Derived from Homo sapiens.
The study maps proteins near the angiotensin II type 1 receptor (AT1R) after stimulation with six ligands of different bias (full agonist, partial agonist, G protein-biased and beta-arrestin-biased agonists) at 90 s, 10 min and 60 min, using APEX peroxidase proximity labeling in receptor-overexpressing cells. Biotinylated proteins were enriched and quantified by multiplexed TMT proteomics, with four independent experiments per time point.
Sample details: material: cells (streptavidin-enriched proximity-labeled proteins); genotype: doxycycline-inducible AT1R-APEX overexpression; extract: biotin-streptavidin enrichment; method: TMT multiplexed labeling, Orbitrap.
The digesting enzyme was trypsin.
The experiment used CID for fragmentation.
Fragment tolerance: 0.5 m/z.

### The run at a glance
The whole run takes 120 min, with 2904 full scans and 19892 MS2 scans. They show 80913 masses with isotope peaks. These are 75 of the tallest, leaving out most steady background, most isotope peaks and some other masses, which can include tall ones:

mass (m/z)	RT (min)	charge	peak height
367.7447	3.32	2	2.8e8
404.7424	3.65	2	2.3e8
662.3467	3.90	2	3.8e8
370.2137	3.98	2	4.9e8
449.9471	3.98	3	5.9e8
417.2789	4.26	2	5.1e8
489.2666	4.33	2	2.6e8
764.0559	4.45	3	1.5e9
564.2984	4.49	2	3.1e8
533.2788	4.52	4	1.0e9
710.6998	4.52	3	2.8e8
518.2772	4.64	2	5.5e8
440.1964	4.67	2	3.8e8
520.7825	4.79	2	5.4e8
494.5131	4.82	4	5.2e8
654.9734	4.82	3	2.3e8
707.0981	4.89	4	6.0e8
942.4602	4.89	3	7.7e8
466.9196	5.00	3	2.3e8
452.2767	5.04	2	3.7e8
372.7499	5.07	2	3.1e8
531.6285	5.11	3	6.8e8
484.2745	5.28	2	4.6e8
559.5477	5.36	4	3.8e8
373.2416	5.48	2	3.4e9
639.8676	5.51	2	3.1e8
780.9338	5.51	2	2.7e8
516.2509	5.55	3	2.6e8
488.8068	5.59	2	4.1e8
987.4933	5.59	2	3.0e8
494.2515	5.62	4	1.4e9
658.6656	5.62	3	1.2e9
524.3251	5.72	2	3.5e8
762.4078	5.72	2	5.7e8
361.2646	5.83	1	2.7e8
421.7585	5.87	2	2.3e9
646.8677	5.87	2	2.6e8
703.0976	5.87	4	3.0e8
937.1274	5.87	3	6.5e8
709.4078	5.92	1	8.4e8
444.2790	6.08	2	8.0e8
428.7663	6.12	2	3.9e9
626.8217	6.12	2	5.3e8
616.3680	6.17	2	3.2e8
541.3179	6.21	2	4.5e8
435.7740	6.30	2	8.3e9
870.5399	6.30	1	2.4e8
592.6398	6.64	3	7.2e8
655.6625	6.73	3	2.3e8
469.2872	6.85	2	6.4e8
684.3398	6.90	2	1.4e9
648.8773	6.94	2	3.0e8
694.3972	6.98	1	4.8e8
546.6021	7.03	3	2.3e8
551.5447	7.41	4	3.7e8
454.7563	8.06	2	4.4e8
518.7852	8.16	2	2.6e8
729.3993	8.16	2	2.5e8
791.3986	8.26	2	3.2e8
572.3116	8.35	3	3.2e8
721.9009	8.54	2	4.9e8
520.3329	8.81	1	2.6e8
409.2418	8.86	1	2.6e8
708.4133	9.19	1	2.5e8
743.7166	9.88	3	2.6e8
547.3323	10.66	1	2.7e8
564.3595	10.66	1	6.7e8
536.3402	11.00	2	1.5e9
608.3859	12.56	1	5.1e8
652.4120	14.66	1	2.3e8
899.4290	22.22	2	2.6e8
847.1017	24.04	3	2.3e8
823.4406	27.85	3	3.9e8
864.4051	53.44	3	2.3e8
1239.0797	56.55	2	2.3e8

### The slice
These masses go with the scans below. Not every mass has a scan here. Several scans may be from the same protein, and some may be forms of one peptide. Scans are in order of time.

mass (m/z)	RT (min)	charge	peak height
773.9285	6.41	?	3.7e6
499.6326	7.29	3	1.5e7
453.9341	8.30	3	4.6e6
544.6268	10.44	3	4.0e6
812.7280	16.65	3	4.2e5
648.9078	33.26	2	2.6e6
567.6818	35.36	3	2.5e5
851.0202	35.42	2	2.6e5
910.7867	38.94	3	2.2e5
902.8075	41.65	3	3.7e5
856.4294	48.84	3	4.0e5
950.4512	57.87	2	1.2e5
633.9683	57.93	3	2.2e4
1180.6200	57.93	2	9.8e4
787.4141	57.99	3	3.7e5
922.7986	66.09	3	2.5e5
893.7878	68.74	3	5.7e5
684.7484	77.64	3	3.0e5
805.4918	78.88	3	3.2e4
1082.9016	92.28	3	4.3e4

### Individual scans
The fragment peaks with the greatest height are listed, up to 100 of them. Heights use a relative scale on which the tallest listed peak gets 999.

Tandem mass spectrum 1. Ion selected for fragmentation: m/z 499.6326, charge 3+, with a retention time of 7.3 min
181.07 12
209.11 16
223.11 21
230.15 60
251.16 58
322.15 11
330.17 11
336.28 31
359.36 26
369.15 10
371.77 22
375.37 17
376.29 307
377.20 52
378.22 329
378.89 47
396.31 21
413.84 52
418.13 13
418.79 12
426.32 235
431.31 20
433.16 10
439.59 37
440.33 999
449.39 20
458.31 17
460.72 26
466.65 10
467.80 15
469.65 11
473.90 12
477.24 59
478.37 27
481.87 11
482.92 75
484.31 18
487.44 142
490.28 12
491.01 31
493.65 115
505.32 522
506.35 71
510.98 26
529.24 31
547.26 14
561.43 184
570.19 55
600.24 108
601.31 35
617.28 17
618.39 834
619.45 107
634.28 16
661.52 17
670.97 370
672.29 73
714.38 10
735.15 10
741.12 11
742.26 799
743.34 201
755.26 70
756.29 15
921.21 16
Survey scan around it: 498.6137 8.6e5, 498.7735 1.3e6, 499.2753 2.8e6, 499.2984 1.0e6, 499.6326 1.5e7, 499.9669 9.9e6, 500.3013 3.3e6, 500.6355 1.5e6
Rank 1: (tmt)-EVAAAAHLEK(tmt)
Confidence: 0.99
Other candidates: none close
Peak labels: y_1 +K(tmt) at 376.29 | y_2 +E at 505.32 | y_3 +L at 618.39 | y_4 +H at 755.26 | y_4^2+ at 378.22 | y_5^2+ +A at 413.84 | y_6^2+ +A at 449.39 | b_3 +(tmt)-EVA at 529.24 | b_4 +A at 600.24 | b_5^2+ +A at 336.28 | b_6 +A at 742.26 | b_6^2+ at 371.77 | b_7^2+ +H at 440.33 | b_9^2+ +LE at 561.43 | b_8-18^2+ or y_2-18 at 487.44 | prec-18^3+ at 493.65 | y_1 iso1 at 377.20 | y_2 iso1 at 506.35 | y_3 iso1 at 619.45 | b_6 iso1 at 743.34 | y_4 iso1 at 756.29

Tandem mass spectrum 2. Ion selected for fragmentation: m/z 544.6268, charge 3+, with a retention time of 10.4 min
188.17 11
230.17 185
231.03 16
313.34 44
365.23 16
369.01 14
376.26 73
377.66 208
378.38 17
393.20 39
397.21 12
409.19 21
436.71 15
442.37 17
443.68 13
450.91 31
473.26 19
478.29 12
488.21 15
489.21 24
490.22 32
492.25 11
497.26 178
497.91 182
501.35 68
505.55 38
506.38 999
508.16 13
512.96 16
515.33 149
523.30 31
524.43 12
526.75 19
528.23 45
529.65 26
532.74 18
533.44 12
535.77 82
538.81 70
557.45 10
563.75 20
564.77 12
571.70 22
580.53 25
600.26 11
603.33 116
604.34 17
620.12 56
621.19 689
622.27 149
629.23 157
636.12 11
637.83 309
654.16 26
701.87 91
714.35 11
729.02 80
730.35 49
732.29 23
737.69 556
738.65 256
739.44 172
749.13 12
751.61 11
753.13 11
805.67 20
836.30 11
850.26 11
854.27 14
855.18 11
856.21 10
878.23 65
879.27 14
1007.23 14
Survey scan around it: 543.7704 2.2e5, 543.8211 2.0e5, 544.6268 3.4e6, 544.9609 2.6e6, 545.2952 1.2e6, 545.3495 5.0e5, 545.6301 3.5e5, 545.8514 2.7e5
Rank 1: no reliable match

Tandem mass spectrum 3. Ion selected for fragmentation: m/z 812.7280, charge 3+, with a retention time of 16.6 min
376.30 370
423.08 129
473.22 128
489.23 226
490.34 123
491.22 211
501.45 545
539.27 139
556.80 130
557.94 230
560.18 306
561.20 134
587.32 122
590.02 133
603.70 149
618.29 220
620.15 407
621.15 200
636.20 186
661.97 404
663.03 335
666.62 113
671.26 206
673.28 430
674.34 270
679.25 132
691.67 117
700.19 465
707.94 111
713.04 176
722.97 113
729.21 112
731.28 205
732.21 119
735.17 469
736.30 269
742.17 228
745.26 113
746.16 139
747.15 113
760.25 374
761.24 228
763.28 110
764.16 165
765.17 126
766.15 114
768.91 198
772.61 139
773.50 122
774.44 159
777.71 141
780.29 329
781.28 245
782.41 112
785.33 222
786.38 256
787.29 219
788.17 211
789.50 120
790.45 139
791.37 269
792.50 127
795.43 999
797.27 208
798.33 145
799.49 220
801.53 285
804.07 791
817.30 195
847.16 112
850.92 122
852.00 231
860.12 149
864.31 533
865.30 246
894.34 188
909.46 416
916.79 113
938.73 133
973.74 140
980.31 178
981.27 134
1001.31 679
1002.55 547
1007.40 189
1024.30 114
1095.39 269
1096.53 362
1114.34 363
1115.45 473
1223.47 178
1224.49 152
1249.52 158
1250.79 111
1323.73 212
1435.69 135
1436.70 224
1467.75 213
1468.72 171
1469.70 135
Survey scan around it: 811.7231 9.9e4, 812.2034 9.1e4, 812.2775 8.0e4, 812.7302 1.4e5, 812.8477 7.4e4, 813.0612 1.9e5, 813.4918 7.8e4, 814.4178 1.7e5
Rank 1: (tmt)-C(cam)VALSGYDQVLHEDETTNR
Confidence: 0.99
Other candidates: none close
Peak labels: y_4 at 491.22 | y_5 +E at 620.15 | y_6 +D at 735.17 | y_7 +E at 864.31 | y_8 +H at 1001.31 | y_9 +L at 1114.34 | y_11^2+ +QV at 671.26 | y_12^2+ +D at 729.21 | y_16^2+ at 938.73 | b_2 +(tmt)-C(cam)V at 489.23 | b_3 +A at 560.18 | b_4 +L at 673.28 | b_5 +S at 760.25 | b_6 +G at 817.30 | b_7 +Y at 980.31 | b_8 +D at 1095.39 | b_9 +Q at 1223.47 | b_10^2+ +V at 661.97 | b_11 +L at 1435.69 | b_3 iso1 at 561.20 | y_5 iso1 at 621.15 | y_6 iso1 at 736.30 | b_5 iso1 at 761.24 | y_7 iso1 at 865.30 | b_7 iso1 at 981.27 | b_9 iso1 at 1224.49

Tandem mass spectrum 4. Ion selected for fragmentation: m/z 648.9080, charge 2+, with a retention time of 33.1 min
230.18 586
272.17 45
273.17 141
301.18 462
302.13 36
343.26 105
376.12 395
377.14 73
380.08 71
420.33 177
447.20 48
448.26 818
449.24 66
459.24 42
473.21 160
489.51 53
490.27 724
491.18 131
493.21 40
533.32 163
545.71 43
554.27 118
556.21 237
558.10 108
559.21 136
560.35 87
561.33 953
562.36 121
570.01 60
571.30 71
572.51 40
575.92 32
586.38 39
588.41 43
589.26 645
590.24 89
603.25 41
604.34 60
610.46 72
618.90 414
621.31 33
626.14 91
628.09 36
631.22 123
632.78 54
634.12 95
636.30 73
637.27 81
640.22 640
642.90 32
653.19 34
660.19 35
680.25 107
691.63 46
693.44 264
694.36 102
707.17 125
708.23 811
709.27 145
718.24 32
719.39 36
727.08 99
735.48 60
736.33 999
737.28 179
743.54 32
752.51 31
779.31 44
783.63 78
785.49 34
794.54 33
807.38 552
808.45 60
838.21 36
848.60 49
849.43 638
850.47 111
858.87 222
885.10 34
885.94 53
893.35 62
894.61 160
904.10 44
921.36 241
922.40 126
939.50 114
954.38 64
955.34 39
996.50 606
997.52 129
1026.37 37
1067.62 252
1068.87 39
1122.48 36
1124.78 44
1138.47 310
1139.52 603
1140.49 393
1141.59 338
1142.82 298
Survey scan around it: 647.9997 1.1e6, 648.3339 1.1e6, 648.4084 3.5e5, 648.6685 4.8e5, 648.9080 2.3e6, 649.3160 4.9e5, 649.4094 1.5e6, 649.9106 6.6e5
Rank 1: (tmt)-AFLFVNK(tmt)
Confidence: 0.99
Other candidates: none close
Peak labels: y_1 +K(tmt) at 376.12 | y_2 +N at 490.27 | y_3 +V at 589.26 | y_4 +F at 736.33 | y_5 +L at 849.43 | y_6 +F at 996.50 | b_1 +(tmt)-A at 301.18 | b_2 +F at 448.26 | b_3 +L at 561.33 | b_4 +F at 708.23 | b_5 +V at 807.38 | b_6 +N at 921.36 | y_2-17 at 473.21 | y_3-18 at 571.30 | y_4-17 at 719.39 | a_1 at 273.17 | a_2 at 420.33 | a_3 at 533.32 | prec-18^2+ at 640.22 | y_1 iso1 at 377.14 | b_2 iso1 at 449.24 | y_2 iso1 at 491.18 | b_3 iso1 at 562.36 | y_3 iso1 at 590.24 | b_4 iso1 at 709.27 | y_4 iso1 at 737.28 | b_5 iso1 at 808.45 | y_5 iso1 at 850.47 | b_6 iso1 at 922.40 | y_6 iso1 at 997.52

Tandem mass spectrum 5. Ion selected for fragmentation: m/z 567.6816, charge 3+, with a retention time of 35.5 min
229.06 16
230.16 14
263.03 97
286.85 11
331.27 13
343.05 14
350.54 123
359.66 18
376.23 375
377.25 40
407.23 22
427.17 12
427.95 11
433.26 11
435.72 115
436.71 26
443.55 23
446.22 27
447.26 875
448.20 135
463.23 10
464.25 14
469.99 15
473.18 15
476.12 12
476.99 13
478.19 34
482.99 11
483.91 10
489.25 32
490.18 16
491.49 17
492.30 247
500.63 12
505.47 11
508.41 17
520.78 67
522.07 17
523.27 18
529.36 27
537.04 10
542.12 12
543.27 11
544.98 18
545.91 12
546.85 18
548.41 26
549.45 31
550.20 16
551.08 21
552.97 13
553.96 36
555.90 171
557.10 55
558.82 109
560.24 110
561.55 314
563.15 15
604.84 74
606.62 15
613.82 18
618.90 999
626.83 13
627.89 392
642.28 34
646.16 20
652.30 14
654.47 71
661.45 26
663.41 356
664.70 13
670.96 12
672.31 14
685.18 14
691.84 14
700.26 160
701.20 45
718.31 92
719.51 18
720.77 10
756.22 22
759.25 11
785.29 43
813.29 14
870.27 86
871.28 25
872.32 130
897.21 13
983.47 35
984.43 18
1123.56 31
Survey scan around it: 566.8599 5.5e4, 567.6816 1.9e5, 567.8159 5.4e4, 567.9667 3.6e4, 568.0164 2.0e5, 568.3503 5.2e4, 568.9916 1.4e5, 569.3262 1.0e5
Rank 1: (tmt)-ADLINNLGTIAK(tmt)
Confidence: 0.99
Other candidates: none close
Peak labels: y_1 +K(tmt) at 376.23 | y_2 +A at 447.26 | y_3 +I at 560.24 | y_4 +T at 661.45 | y_5 +G at 718.31 | b_3 +(tmt)-ADL at 529.36 | b_4 +I at 642.28 | b_5 +N at 756.22 | b_6 +N at 870.27 | b_6^2+ at 435.72 | b_7 +L at 983.47 | b_7^2+ at 492.30 | b_8^2+ +G at 520.78 | b_10^2+ +TI at 627.89 | b_11^2+ +A at 663.41 | y_5-18 at 700.26 | y_6-18^2+ at 407.23 | b_9-18 at 1123.56 | b_10-18^2+ at 618.90 | b_11-18^2+ at 654.47 | prec-18^3+ at 561.55 | y_1 iso1 at 377.25 | y_2 iso1 at 448.20 | y_5-18 iso1 at 701.20 | y_5 iso1 at 719.51 | b_6 iso1 at 871.28 | b_7 iso1 at 984.43

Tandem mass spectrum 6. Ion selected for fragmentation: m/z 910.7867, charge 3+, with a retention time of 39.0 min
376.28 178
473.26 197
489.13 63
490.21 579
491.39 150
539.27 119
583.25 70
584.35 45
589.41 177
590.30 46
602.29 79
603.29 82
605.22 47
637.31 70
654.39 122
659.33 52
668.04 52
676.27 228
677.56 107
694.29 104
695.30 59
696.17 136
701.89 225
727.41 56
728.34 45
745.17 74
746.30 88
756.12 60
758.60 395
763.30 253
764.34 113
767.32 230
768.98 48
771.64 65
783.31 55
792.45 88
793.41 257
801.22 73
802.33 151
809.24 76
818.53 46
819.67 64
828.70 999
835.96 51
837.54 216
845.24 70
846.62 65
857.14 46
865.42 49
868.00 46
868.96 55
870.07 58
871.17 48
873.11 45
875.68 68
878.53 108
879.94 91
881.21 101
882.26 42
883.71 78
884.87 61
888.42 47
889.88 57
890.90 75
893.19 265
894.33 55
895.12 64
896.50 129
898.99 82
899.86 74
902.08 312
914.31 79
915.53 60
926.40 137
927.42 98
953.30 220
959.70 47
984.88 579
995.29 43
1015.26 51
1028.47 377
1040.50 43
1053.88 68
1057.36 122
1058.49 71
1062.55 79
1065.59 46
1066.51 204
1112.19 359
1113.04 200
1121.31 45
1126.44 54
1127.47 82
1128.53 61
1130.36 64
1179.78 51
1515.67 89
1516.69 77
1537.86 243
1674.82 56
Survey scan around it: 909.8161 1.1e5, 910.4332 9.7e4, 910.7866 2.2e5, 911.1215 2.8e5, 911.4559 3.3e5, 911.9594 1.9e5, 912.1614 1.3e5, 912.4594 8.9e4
Rank 1: (tmt)-EEDPTLTEEEISAMYSSVNK(tmt)
Confidence: 0.99
Other candidates: none close
Peak labels: y_1 +K(tmt) at 376.28 | y_2 +N at 490.21 | y_3 +V at 589.41 | y_4 +S at 676.27 | y_5 +S at 763.30 | y_6 +Y at 926.40 | y_7 +M at 1057.36 | b_3 +(tmt)-EED at 603.29 | b_5 +PT at 801.22 | b_6 +L at 914.31 | b_10^2+ at 701.89 | b_11 +I at 1515.67 | b_11^2+ at 758.60 | b_12^2+ +S at 802.33 | b_13^2+ +A at 837.54 | b_15^2+ +MY at 984.88 | y_2-17 at 473.26 | y_4-17 at 659.33 | y_5-17 at 746.30 | y_7-17 at 1040.50 | b_5-18 at 783.31 | b_6-18 at 896.50 | b_8-18 at 1126.44 | b_13-18^2+ at 828.70 | b_18-18^2+ at 1112.19 | y_2 iso1 at 491.39 | y_3 iso1 at 590.30 | y_5 iso1 at 764.34 | y_6 iso1 at 927.42 | y_7 iso1 at 1058.49 | b_11 iso1 at 1516.69

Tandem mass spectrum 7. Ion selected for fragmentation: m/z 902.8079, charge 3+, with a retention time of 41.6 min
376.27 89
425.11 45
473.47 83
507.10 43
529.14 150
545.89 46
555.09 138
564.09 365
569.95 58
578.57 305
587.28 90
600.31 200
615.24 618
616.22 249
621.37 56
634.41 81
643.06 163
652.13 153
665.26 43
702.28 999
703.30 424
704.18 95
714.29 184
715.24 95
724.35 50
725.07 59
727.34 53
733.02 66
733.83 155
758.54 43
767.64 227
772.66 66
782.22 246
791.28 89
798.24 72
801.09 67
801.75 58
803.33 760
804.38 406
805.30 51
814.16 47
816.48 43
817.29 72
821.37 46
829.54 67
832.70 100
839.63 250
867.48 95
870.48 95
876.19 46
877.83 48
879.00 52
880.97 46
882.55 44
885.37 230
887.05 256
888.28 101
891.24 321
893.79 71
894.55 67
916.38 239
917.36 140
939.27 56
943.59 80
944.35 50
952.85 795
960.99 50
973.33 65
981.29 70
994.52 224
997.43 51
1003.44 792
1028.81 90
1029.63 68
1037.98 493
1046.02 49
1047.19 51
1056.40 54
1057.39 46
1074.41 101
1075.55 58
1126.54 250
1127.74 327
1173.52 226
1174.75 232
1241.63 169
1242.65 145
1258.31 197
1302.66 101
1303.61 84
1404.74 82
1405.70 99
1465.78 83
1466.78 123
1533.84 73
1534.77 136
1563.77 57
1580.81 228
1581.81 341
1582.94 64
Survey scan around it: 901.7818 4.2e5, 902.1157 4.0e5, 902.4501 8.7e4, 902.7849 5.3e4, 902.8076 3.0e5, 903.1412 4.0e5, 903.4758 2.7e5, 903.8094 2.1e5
Rank 1: (tmt)-VSLANSN(deam)GTVEYDPLLTSPETLR
Confidence: 0.95
Other candidates: none close
Peak labels: y_5 at 615.24 | y_6 +S at 702.28 | y_7 +T at 803.33 | y_10 +PLL at 1126.54 | y_11 +D at 1241.63 | y_11^2+ at 621.37 | y_12 +Y at 1404.74 | y_13^2+ +E at 767.64 | y_15^2+ +TV at 867.48 | b_4 at 600.31 | b_5 +N at 714.29 | b_8 +SN(deam)G at 973.33 | b_9 +T at 1074.41 | b_10 +V at 1173.52 | b_11 +E at 1302.66 | b_11^2+ at 652.13 | b_12 +Y at 1465.78 | b_12^2+ at 733.83 | b_13 +D at 1580.81 | b_13^2+ at 791.28 | b_14^2+ +P at 839.63 | b_17^2+ +LLT at 1003.44 | b_9-18 at 1056.40 | b_12-18^2+ at 724.35 | b_16-18^2+ at 943.59 | b_15-18^2+ or y_16-18^2+ at 887.05 | y_8 or b_7 at 916.38 | y_5 iso1 at 616.22 | y_6 iso1 at 703.30 | b_5 iso1 at 715.24 | y_7 iso1 at 804.38 | b_9 iso1 at 1075.55 | y_11 iso1 at 1242.65 | b_11 iso1 at 1303.61

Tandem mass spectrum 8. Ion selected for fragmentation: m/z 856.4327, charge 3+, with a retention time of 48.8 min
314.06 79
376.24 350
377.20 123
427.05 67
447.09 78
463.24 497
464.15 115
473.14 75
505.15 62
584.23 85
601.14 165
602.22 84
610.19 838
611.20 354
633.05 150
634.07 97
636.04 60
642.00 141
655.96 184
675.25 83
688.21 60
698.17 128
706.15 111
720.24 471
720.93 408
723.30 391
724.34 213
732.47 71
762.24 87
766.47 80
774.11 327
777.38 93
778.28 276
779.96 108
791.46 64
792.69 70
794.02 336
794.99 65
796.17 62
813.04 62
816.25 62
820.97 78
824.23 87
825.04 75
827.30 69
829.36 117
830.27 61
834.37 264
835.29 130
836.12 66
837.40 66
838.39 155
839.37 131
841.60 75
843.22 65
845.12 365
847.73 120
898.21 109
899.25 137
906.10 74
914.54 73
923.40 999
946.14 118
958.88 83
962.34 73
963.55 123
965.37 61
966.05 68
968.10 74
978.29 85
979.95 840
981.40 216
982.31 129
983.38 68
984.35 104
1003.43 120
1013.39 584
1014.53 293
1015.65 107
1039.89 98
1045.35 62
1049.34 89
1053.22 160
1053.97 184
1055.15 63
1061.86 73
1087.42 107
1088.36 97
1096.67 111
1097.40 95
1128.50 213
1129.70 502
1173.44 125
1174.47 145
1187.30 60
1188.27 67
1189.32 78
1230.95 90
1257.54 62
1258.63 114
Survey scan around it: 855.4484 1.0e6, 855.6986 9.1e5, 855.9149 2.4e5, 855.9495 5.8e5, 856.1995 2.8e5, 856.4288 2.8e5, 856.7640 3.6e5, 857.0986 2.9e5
Rank 1: (tmt)-IEEPSIDC(cam)HEFEELFSK(tmt)
Confidence: 0.99
Other candidates: none close
Peak labels: y_1 +K(tmt) at 376.24 | y_2 +S at 463.24 | y_3 +F at 610.19 | y_4 +L at 723.30 | y_6 +EE at 981.40 | y_7 +F at 1128.50 | y_8 +E at 1257.54 | y_10^2+ +C(cam)H at 778.28 | y_14^2+ at 984.35 | b_3 +(tmt)-IEE at 601.14 | b_7 at 1013.39 | b_8 +C(cam) at 1173.44 | b_9^2+ +H at 655.96 | b_10^2+ +E at 720.24 | b_11^2+ +F at 794.02 | b_13^2+ +EE at 923.40 | b_14^2+ +L at 979.95 | b_16^2+ +FS at 1096.67 | y_5-18 at 834.37 | b_16-18^2+ at 1087.42 | b_4 or y_9^2+ at 698.17 | y_1 iso1 at 377.20 | y_2 iso1 at 464.15 | b_3 iso1 at 602.22 | y_3 iso1 at 611.20 | y_4 iso1 at 724.34 | y_6 iso1 at 982.31 | b_7 iso1 at 1014.53

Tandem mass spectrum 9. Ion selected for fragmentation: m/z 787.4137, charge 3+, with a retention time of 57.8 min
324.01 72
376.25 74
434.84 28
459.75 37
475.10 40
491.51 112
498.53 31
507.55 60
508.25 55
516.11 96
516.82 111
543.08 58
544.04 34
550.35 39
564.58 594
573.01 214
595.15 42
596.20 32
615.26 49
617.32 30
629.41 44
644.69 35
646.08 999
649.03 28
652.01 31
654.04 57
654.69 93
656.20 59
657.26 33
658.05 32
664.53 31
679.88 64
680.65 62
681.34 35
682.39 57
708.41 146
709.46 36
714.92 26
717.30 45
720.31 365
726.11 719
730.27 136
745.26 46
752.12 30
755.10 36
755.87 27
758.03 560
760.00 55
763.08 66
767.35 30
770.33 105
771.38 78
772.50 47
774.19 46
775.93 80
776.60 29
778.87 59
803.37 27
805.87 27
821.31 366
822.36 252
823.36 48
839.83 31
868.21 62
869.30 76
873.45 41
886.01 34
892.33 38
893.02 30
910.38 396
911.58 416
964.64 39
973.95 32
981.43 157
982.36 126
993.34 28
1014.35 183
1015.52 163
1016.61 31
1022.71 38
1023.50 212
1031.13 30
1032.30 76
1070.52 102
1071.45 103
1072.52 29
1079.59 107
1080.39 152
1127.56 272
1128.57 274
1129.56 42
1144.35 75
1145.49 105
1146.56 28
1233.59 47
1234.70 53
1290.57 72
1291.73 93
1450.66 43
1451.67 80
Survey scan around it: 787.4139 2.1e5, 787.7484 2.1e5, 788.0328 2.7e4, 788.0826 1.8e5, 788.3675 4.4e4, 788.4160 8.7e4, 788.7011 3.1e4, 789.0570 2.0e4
Rank 1: (tmt)-EAILNDEIYC(cam)PPETAVLLA
Confidence: 0.90
Other candidates: none close
Peak labels: y_9 at 910.38 | y_10 +C(cam) at 1070.52 | y_11 +Y at 1233.59 | b_3 +(tmt)-EAI at 543.08 | b_4 +L at 656.20 | b_5 +N at 770.33 | b_7 +DE at 1014.35 | b_8 +I at 1127.56 | b_9 +Y at 1290.57 | b_9^2+ at 646.08 | b_10 +C(cam) at 1450.66 | b_10^2+ at 726.11 | b_16^2+ at 1023.50 | b_17^2+ +L at 1079.59 | b_4 iso1 at 657.26

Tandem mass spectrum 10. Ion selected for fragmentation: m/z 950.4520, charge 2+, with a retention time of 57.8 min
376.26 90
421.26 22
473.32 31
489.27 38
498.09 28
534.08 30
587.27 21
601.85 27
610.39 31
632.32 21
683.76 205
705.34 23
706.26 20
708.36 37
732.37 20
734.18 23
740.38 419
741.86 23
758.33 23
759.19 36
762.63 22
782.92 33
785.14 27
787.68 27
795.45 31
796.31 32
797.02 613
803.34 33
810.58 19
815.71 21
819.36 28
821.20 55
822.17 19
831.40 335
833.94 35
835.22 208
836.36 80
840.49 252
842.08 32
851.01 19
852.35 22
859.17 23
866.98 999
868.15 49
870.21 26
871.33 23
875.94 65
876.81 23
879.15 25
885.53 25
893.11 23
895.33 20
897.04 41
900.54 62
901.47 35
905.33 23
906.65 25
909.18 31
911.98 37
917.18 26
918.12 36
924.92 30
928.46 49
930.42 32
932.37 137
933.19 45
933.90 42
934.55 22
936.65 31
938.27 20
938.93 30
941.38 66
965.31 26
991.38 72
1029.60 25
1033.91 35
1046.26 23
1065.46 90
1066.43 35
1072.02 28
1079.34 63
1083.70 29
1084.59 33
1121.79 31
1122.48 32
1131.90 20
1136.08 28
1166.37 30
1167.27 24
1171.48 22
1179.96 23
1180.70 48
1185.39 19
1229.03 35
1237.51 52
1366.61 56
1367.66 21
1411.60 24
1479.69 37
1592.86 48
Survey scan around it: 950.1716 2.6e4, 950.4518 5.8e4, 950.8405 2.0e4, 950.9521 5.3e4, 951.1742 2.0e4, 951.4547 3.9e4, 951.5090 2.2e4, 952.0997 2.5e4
Rank 1: (tmt)-MEDTEPFSAELLSAM
Confidence: 0.90
Other candidates: none close
Peak labels: y_4 at 421.26 | y_10 at 1065.46 | b_5 at 835.22 | b_6 +P at 932.37 | b_7 +F at 1079.34 | b_8 +S at 1166.37 | b_9 +A at 1237.51 | b_10 +E at 1366.61 | b_11 +L at 1479.69 | b_12 +L at 1592.86 | y_8-18 at 803.34 | b_3-18 at 587.27 | b_5 iso1 at 836.36 | b_6 iso1 at 933.19 | y_10 iso1 at 1066.43 | b_8 iso1 at 1167.27 | b_10 iso1 at 1367.66

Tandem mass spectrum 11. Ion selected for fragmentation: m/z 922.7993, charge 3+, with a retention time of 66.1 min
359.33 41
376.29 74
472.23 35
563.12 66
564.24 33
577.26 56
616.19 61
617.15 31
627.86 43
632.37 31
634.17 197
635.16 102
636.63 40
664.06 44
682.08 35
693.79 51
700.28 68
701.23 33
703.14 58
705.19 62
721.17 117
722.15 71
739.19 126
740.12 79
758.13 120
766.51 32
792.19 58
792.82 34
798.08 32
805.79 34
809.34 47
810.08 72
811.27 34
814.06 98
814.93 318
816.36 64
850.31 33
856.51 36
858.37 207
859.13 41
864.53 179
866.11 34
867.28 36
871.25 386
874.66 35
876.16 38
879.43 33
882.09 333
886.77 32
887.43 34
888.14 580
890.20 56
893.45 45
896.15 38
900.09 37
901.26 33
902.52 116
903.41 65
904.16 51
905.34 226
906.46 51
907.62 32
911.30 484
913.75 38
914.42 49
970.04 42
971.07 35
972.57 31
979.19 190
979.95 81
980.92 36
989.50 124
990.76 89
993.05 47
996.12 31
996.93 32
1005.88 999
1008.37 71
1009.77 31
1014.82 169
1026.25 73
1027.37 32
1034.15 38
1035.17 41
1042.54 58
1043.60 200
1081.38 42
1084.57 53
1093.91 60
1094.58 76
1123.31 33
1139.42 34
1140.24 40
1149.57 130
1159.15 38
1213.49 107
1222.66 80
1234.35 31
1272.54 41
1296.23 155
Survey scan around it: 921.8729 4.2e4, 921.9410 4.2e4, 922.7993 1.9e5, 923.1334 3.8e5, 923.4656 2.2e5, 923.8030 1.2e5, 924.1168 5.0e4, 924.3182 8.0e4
Rank 1: (tmt)-EIEVDSSPSVLEILDTAGTEQFAS
Confidence: 0.99
Other candidates: none close
Peak labels: y_7 at 739.19 | y_9 +TA at 911.30 | y_11 +LD at 1139.42 | b_2 +(tmt)-EI at 472.23 | b_4 +EV at 700.28 | b_6 +DS at 902.52 | b_7 +S at 989.50 | b_10 +PSV at 1272.54 | b_12^2+ +LE at 758.13 | b_13^2+ +I at 814.93 | b_14^2+ +L at 871.25 | b_16^2+ +DT at 979.19 | b_17^2+ +A at 1014.82 | y_7-18 at 721.17 | b_17-18^2+ at 1005.88 | b_20-18^2+ or b_20-17^2+ at 1149.57 | b_4 iso1 at 701.23 | y_7-18 iso1 at 722.15 | y_7 iso1 at 740.12 | b_6 iso1 at 903.41

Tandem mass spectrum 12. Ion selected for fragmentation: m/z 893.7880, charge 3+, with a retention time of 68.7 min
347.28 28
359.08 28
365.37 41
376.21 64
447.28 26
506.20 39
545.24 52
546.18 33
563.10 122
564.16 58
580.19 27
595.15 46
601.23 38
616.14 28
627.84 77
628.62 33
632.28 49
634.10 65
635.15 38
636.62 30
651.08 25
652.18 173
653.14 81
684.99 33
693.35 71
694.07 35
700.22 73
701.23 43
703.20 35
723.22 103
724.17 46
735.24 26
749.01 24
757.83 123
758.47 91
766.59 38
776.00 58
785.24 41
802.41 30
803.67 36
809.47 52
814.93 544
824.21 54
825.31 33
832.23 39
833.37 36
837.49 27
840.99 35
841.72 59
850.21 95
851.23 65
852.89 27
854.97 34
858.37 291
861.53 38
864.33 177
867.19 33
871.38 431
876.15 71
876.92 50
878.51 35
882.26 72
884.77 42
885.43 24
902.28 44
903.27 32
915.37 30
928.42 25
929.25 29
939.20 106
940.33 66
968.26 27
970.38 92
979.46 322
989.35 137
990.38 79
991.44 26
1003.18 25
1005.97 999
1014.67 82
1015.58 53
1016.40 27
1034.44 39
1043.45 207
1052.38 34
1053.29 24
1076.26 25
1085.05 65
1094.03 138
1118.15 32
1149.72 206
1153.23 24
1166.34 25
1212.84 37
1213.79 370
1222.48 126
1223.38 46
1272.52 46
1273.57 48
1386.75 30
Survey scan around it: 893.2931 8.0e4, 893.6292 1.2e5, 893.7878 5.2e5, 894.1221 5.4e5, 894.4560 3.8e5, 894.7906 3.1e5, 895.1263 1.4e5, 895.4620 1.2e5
Relative to scan 11, this peptide measures about 87.03 Da lighter. The peaks in common include that scan's b_6, b_7, b_10, b_12^2+, b_13^2+, b_14^2+, b_16^2+ and b_17^2+. Moved by the same mass: scan 11's y_7 to 652.18 (y_6 here), y_9 to 824.21 (y_8 here), y_11 to 1052.38 (y_10 here).
Rank 1: (tmt)-EIEVDSSPSVLEILDTAGTEQFA
Confidence: 0.90
Other candidates: none close
Peak labels: y_5 at 595.15 | y_6 +G at 652.18 | y_7 +A at 723.22 | y_8 +T at 824.21 | y_9 +D at 939.20 | y_10 +L at 1052.38 | b_1 +(tmt)-E at 359.08 | b_3 +IE at 601.23 | b_4 +V at 700.22 | b_6 +DS at 902.28 | b_7 +S at 989.35 | b_10 +PSV at 1272.52 | b_12^2+ +LE at 757.83 | b_13^2+ +I at 814.93 | b_14^2+ +L at 871.38 | b_16^2+ +DT at 979.46 | b_17^2+ +A at 1014.67 | b_18^2+ +G at 1043.45 | b_19^2+ +T at 1094.03 | b_21^2+ +EQ at 1222.48 | b_16-18^2+ or b_16-17^2+ at 970.38 | b_17-18^2+ or b_17-17^2+ at 1005.97 | y_6 iso1 at 653.14 | b_4 iso1 at 701.23 | y_7 iso1 at 724.17 | y_8 iso1 at 825.31 | b_6 iso1 at 903.27 | y_9 iso1 at 940.33 | b_7 iso1 at 990.38 | y_10 iso1 at 1053.29

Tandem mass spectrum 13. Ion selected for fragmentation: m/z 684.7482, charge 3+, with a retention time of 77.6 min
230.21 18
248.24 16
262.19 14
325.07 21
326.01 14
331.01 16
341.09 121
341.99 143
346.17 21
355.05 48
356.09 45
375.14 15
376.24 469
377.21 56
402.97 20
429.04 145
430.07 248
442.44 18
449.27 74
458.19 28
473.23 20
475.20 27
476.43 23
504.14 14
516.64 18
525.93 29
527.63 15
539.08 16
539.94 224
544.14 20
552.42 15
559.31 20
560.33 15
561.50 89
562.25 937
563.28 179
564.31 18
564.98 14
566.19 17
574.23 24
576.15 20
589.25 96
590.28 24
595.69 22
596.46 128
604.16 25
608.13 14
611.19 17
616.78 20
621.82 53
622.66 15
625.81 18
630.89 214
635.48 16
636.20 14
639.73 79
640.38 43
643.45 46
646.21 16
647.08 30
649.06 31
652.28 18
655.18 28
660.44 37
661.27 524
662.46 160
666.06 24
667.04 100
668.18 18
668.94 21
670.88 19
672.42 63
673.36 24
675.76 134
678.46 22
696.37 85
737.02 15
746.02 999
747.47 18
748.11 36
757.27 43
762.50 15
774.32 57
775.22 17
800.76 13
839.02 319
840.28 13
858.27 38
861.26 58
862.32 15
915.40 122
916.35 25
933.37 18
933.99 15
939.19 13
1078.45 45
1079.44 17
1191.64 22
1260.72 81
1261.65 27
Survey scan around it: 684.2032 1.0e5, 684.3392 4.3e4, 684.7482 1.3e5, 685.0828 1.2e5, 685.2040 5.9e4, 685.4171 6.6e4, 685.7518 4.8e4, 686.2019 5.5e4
Rank 1: (tmt)-VLFPATGYLSIVWK(tmt)
Confidence: 0.99
Other candidates: none close
Peak labels: y_1 +K(tmt) at 376.24 | y_2 +W at 562.25 | y_3 +V at 661.27 | y_4 +I at 774.32 | b_3 +(tmt)-VLF at 589.25 | b_6 +PAT at 858.27 | b_7 +G at 915.40 | b_7^2+ at 458.19 | b_8 +Y at 1078.45 | b_8^2+ at 539.94 | b_9 +L at 1191.64 | b_9^2+ at 596.46 | b_11^2+ +SI at 696.37 | b_12^2+ +V at 746.02 | b_13^2+ +W at 839.02 | b_7-18^2+ at 449.27 | b_10-18^2+ at 630.89 | y_1 iso1 at 377.21 | y_2 iso1 at 563.28 | b_3 iso1 at 590.28 | y_3 iso1 at 662.46 | y_4 iso1 at 775.22 | b_7 iso1 at 916.35 | b_8 iso1 at 1079.44

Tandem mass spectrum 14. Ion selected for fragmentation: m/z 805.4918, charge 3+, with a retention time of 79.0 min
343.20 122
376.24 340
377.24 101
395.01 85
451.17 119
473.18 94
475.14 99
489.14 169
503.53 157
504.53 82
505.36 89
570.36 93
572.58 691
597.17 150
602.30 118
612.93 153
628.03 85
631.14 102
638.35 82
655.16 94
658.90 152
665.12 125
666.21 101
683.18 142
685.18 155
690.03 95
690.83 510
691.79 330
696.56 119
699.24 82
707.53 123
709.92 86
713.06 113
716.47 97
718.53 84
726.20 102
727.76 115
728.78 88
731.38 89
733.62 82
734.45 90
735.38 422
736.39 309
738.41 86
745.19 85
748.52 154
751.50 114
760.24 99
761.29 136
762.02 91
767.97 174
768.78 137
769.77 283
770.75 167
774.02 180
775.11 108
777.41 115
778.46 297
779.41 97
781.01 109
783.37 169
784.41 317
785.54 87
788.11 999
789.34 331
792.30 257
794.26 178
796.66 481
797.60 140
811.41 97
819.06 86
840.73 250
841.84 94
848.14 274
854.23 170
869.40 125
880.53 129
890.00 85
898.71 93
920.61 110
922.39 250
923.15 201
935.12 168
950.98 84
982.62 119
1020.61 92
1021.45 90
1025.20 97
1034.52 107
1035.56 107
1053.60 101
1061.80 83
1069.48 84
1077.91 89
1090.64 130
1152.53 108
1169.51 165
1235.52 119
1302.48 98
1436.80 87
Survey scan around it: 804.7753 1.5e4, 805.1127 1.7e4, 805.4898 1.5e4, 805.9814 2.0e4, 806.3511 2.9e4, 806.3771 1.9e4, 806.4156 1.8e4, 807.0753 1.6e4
Rank 1: (tmt)-LLQQVGTVAQLWIYPVK(tmt)
Confidence: 0.90
Other candidates: none close
Peak labels: y_1 +K(tmt) at 376.24 | y_2 +V at 475.14 | y_3 +P at 572.58 | y_4 +Y at 735.38 | y_6 +WI at 1034.52 | y_8^2+ +QL at 638.35 | y_11^2+ +TVA at 774.02 | b_1 +(tmt)-L at 343.20 | b_5 at 811.41 | b_9^2+ at 570.36 | b_11^2+ +QL at 690.83 | b_12^2+ +W at 784.41 | b_13^2+ +I at 840.73 | y_1 iso1 at 377.24

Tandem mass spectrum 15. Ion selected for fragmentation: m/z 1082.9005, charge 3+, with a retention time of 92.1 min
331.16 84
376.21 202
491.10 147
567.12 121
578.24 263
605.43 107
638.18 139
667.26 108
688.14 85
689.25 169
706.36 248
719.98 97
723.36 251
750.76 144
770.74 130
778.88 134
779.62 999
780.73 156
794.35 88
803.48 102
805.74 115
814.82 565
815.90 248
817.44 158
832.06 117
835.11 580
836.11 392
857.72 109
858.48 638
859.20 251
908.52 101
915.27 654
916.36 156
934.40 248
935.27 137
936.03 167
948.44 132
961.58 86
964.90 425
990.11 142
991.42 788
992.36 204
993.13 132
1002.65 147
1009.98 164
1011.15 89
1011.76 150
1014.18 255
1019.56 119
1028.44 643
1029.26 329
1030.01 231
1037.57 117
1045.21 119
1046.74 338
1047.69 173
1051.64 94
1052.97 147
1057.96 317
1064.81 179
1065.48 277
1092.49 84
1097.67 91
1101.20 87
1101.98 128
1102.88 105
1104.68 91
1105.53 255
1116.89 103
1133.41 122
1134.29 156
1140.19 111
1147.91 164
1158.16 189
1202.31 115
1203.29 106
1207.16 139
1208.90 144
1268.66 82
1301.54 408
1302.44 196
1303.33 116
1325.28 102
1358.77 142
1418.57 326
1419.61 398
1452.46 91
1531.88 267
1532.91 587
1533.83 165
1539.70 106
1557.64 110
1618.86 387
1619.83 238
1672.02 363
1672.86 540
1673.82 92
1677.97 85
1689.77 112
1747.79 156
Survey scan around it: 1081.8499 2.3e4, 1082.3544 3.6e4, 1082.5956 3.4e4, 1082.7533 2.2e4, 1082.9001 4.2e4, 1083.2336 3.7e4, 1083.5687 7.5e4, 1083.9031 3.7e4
Rank 1: (ac)-AALEEEFTLSSVVLSAGPEGLLGVEQSDK(tmt)
Confidence: 0.99
Other candidates: none close
Peak labels: y_1 +K(tmt) at 376.21 | y_2 +D at 491.10 | y_3 +S at 578.24 | y_4 +Q at 706.36 | y_5 +E at 835.11 | y_6 +V at 934.40 | y_7 +G at 991.42 | y_8 +L at 1104.68 | y_13 at 1557.64 | y_13^2+ at 779.62 | y_14^2+ +A at 814.82 | y_15^2+ +S at 858.48 | y_17^2+ +VL at 964.90 | y_18^2+ +V at 1014.18 | y_19^2+ +S at 1057.96 | y_20^2+ +S at 1101.20 | b_10 at 1133.41 | b_13 +SVV at 1418.57 | b_15 +LS at 1618.86 | b_16 +A at 1689.77 | y_4-17 at 689.25 | y_5-18 at 817.44 | y_13-18 at 1539.70 | b_6-18 at 667.26 | b_9-18 at 1028.44 | b_12-18 at 1301.54 | y_16^2+ or b_8-18 at 915.27 | y_27^2+ or b_14 at 1531.88 | y_5 iso1 at 836.11 | y_6 iso1 at 935.27 | y_7 iso1 at 992.36 | b_9-18 iso1 at 1029.26 | b_12-18 iso1 at 1302.44 | b_15 iso1 at 1619.83

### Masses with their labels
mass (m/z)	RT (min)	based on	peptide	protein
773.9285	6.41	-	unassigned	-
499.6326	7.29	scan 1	(tmt)-EVAAAAHLEK(tmt)	PAG1
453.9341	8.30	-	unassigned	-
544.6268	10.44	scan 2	unassigned	-
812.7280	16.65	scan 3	(tmt)-C(cam)VALSGYDQVLHEDETTNR	GNAO1
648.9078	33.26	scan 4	(tmt)-AFLFVNK(tmt)	SPART
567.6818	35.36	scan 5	(tmt)-ADLINNLGTIAK(tmt)	HSP90AA1 (or a close relative)
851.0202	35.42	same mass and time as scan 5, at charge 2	(tmt)-ADLINNLGTIAK(tmt)	HSP90AA1 (or a close relative)
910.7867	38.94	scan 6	(tmt)-EEDPTLTEEEISAMYSSVNK(tmt)	PAG1
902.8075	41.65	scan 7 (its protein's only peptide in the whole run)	(tmt)-VSLANSN(deam)GTVEYDPLLTSPETLR	ATP7A (rests on one peptide)
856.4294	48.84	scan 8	(tmt)-IEEPSIDC(cam)HEFEELFSK(tmt)	FMN2
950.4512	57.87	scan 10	(tmt)-MEDTEPFSAELLSAM	GNAO1
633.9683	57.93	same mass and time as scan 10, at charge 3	(tmt)-MEDTEPFSAELLSAM	GNAO1
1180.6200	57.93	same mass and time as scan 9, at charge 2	(tmt)-EAILNDEIYC(cam)PPETAVLLA	RDX
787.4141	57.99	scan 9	(tmt)-EAILNDEIYC(cam)PPETAVLLA	RDX
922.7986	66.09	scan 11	(tmt)-EIEVDSSPSVLEILDTAGTEQFAS	RAP2B (or a close relative)
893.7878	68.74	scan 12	(tmt)-EIEVDSSPSVLEILDTAGTEQFA	RAP2B (or a close relative)
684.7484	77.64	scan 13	(tmt)-VLFPATGYLSIVWK(tmt)	FASN
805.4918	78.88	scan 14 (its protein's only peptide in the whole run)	(tmt)-LLQQVGTVAQLWIYPVK(tmt)	MTARC1 (rests on one peptide)
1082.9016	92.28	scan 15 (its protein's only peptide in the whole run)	(ac)-AALEEEFTLSSVVLSAGPEGLLGVEQSDK(tmt)	NOL11 (rests on one peptide)

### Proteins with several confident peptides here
- Scans 1 and 6: 2 peptides of Phosphoprotein associated with glycosphingolipid-enriched microdomains 1 (PAG1, Q9NWQ8). These scans cover residues 189-198 and 303-322 of its 432 residues.
- Scans 3 and 10: 2 peptides of Guanine nucleotide-binding protein G(o) subunit alpha (GNAO1, P09471). These scans cover residues 114-128 and 225-243 of its 354 residues.
- Scans 11 and 12: 2 peptides of Ras-related protein Rap-2b (RAP2B, P61225). These scans cover residues 43-66 of its 183 residues. Each could also come from a close relative.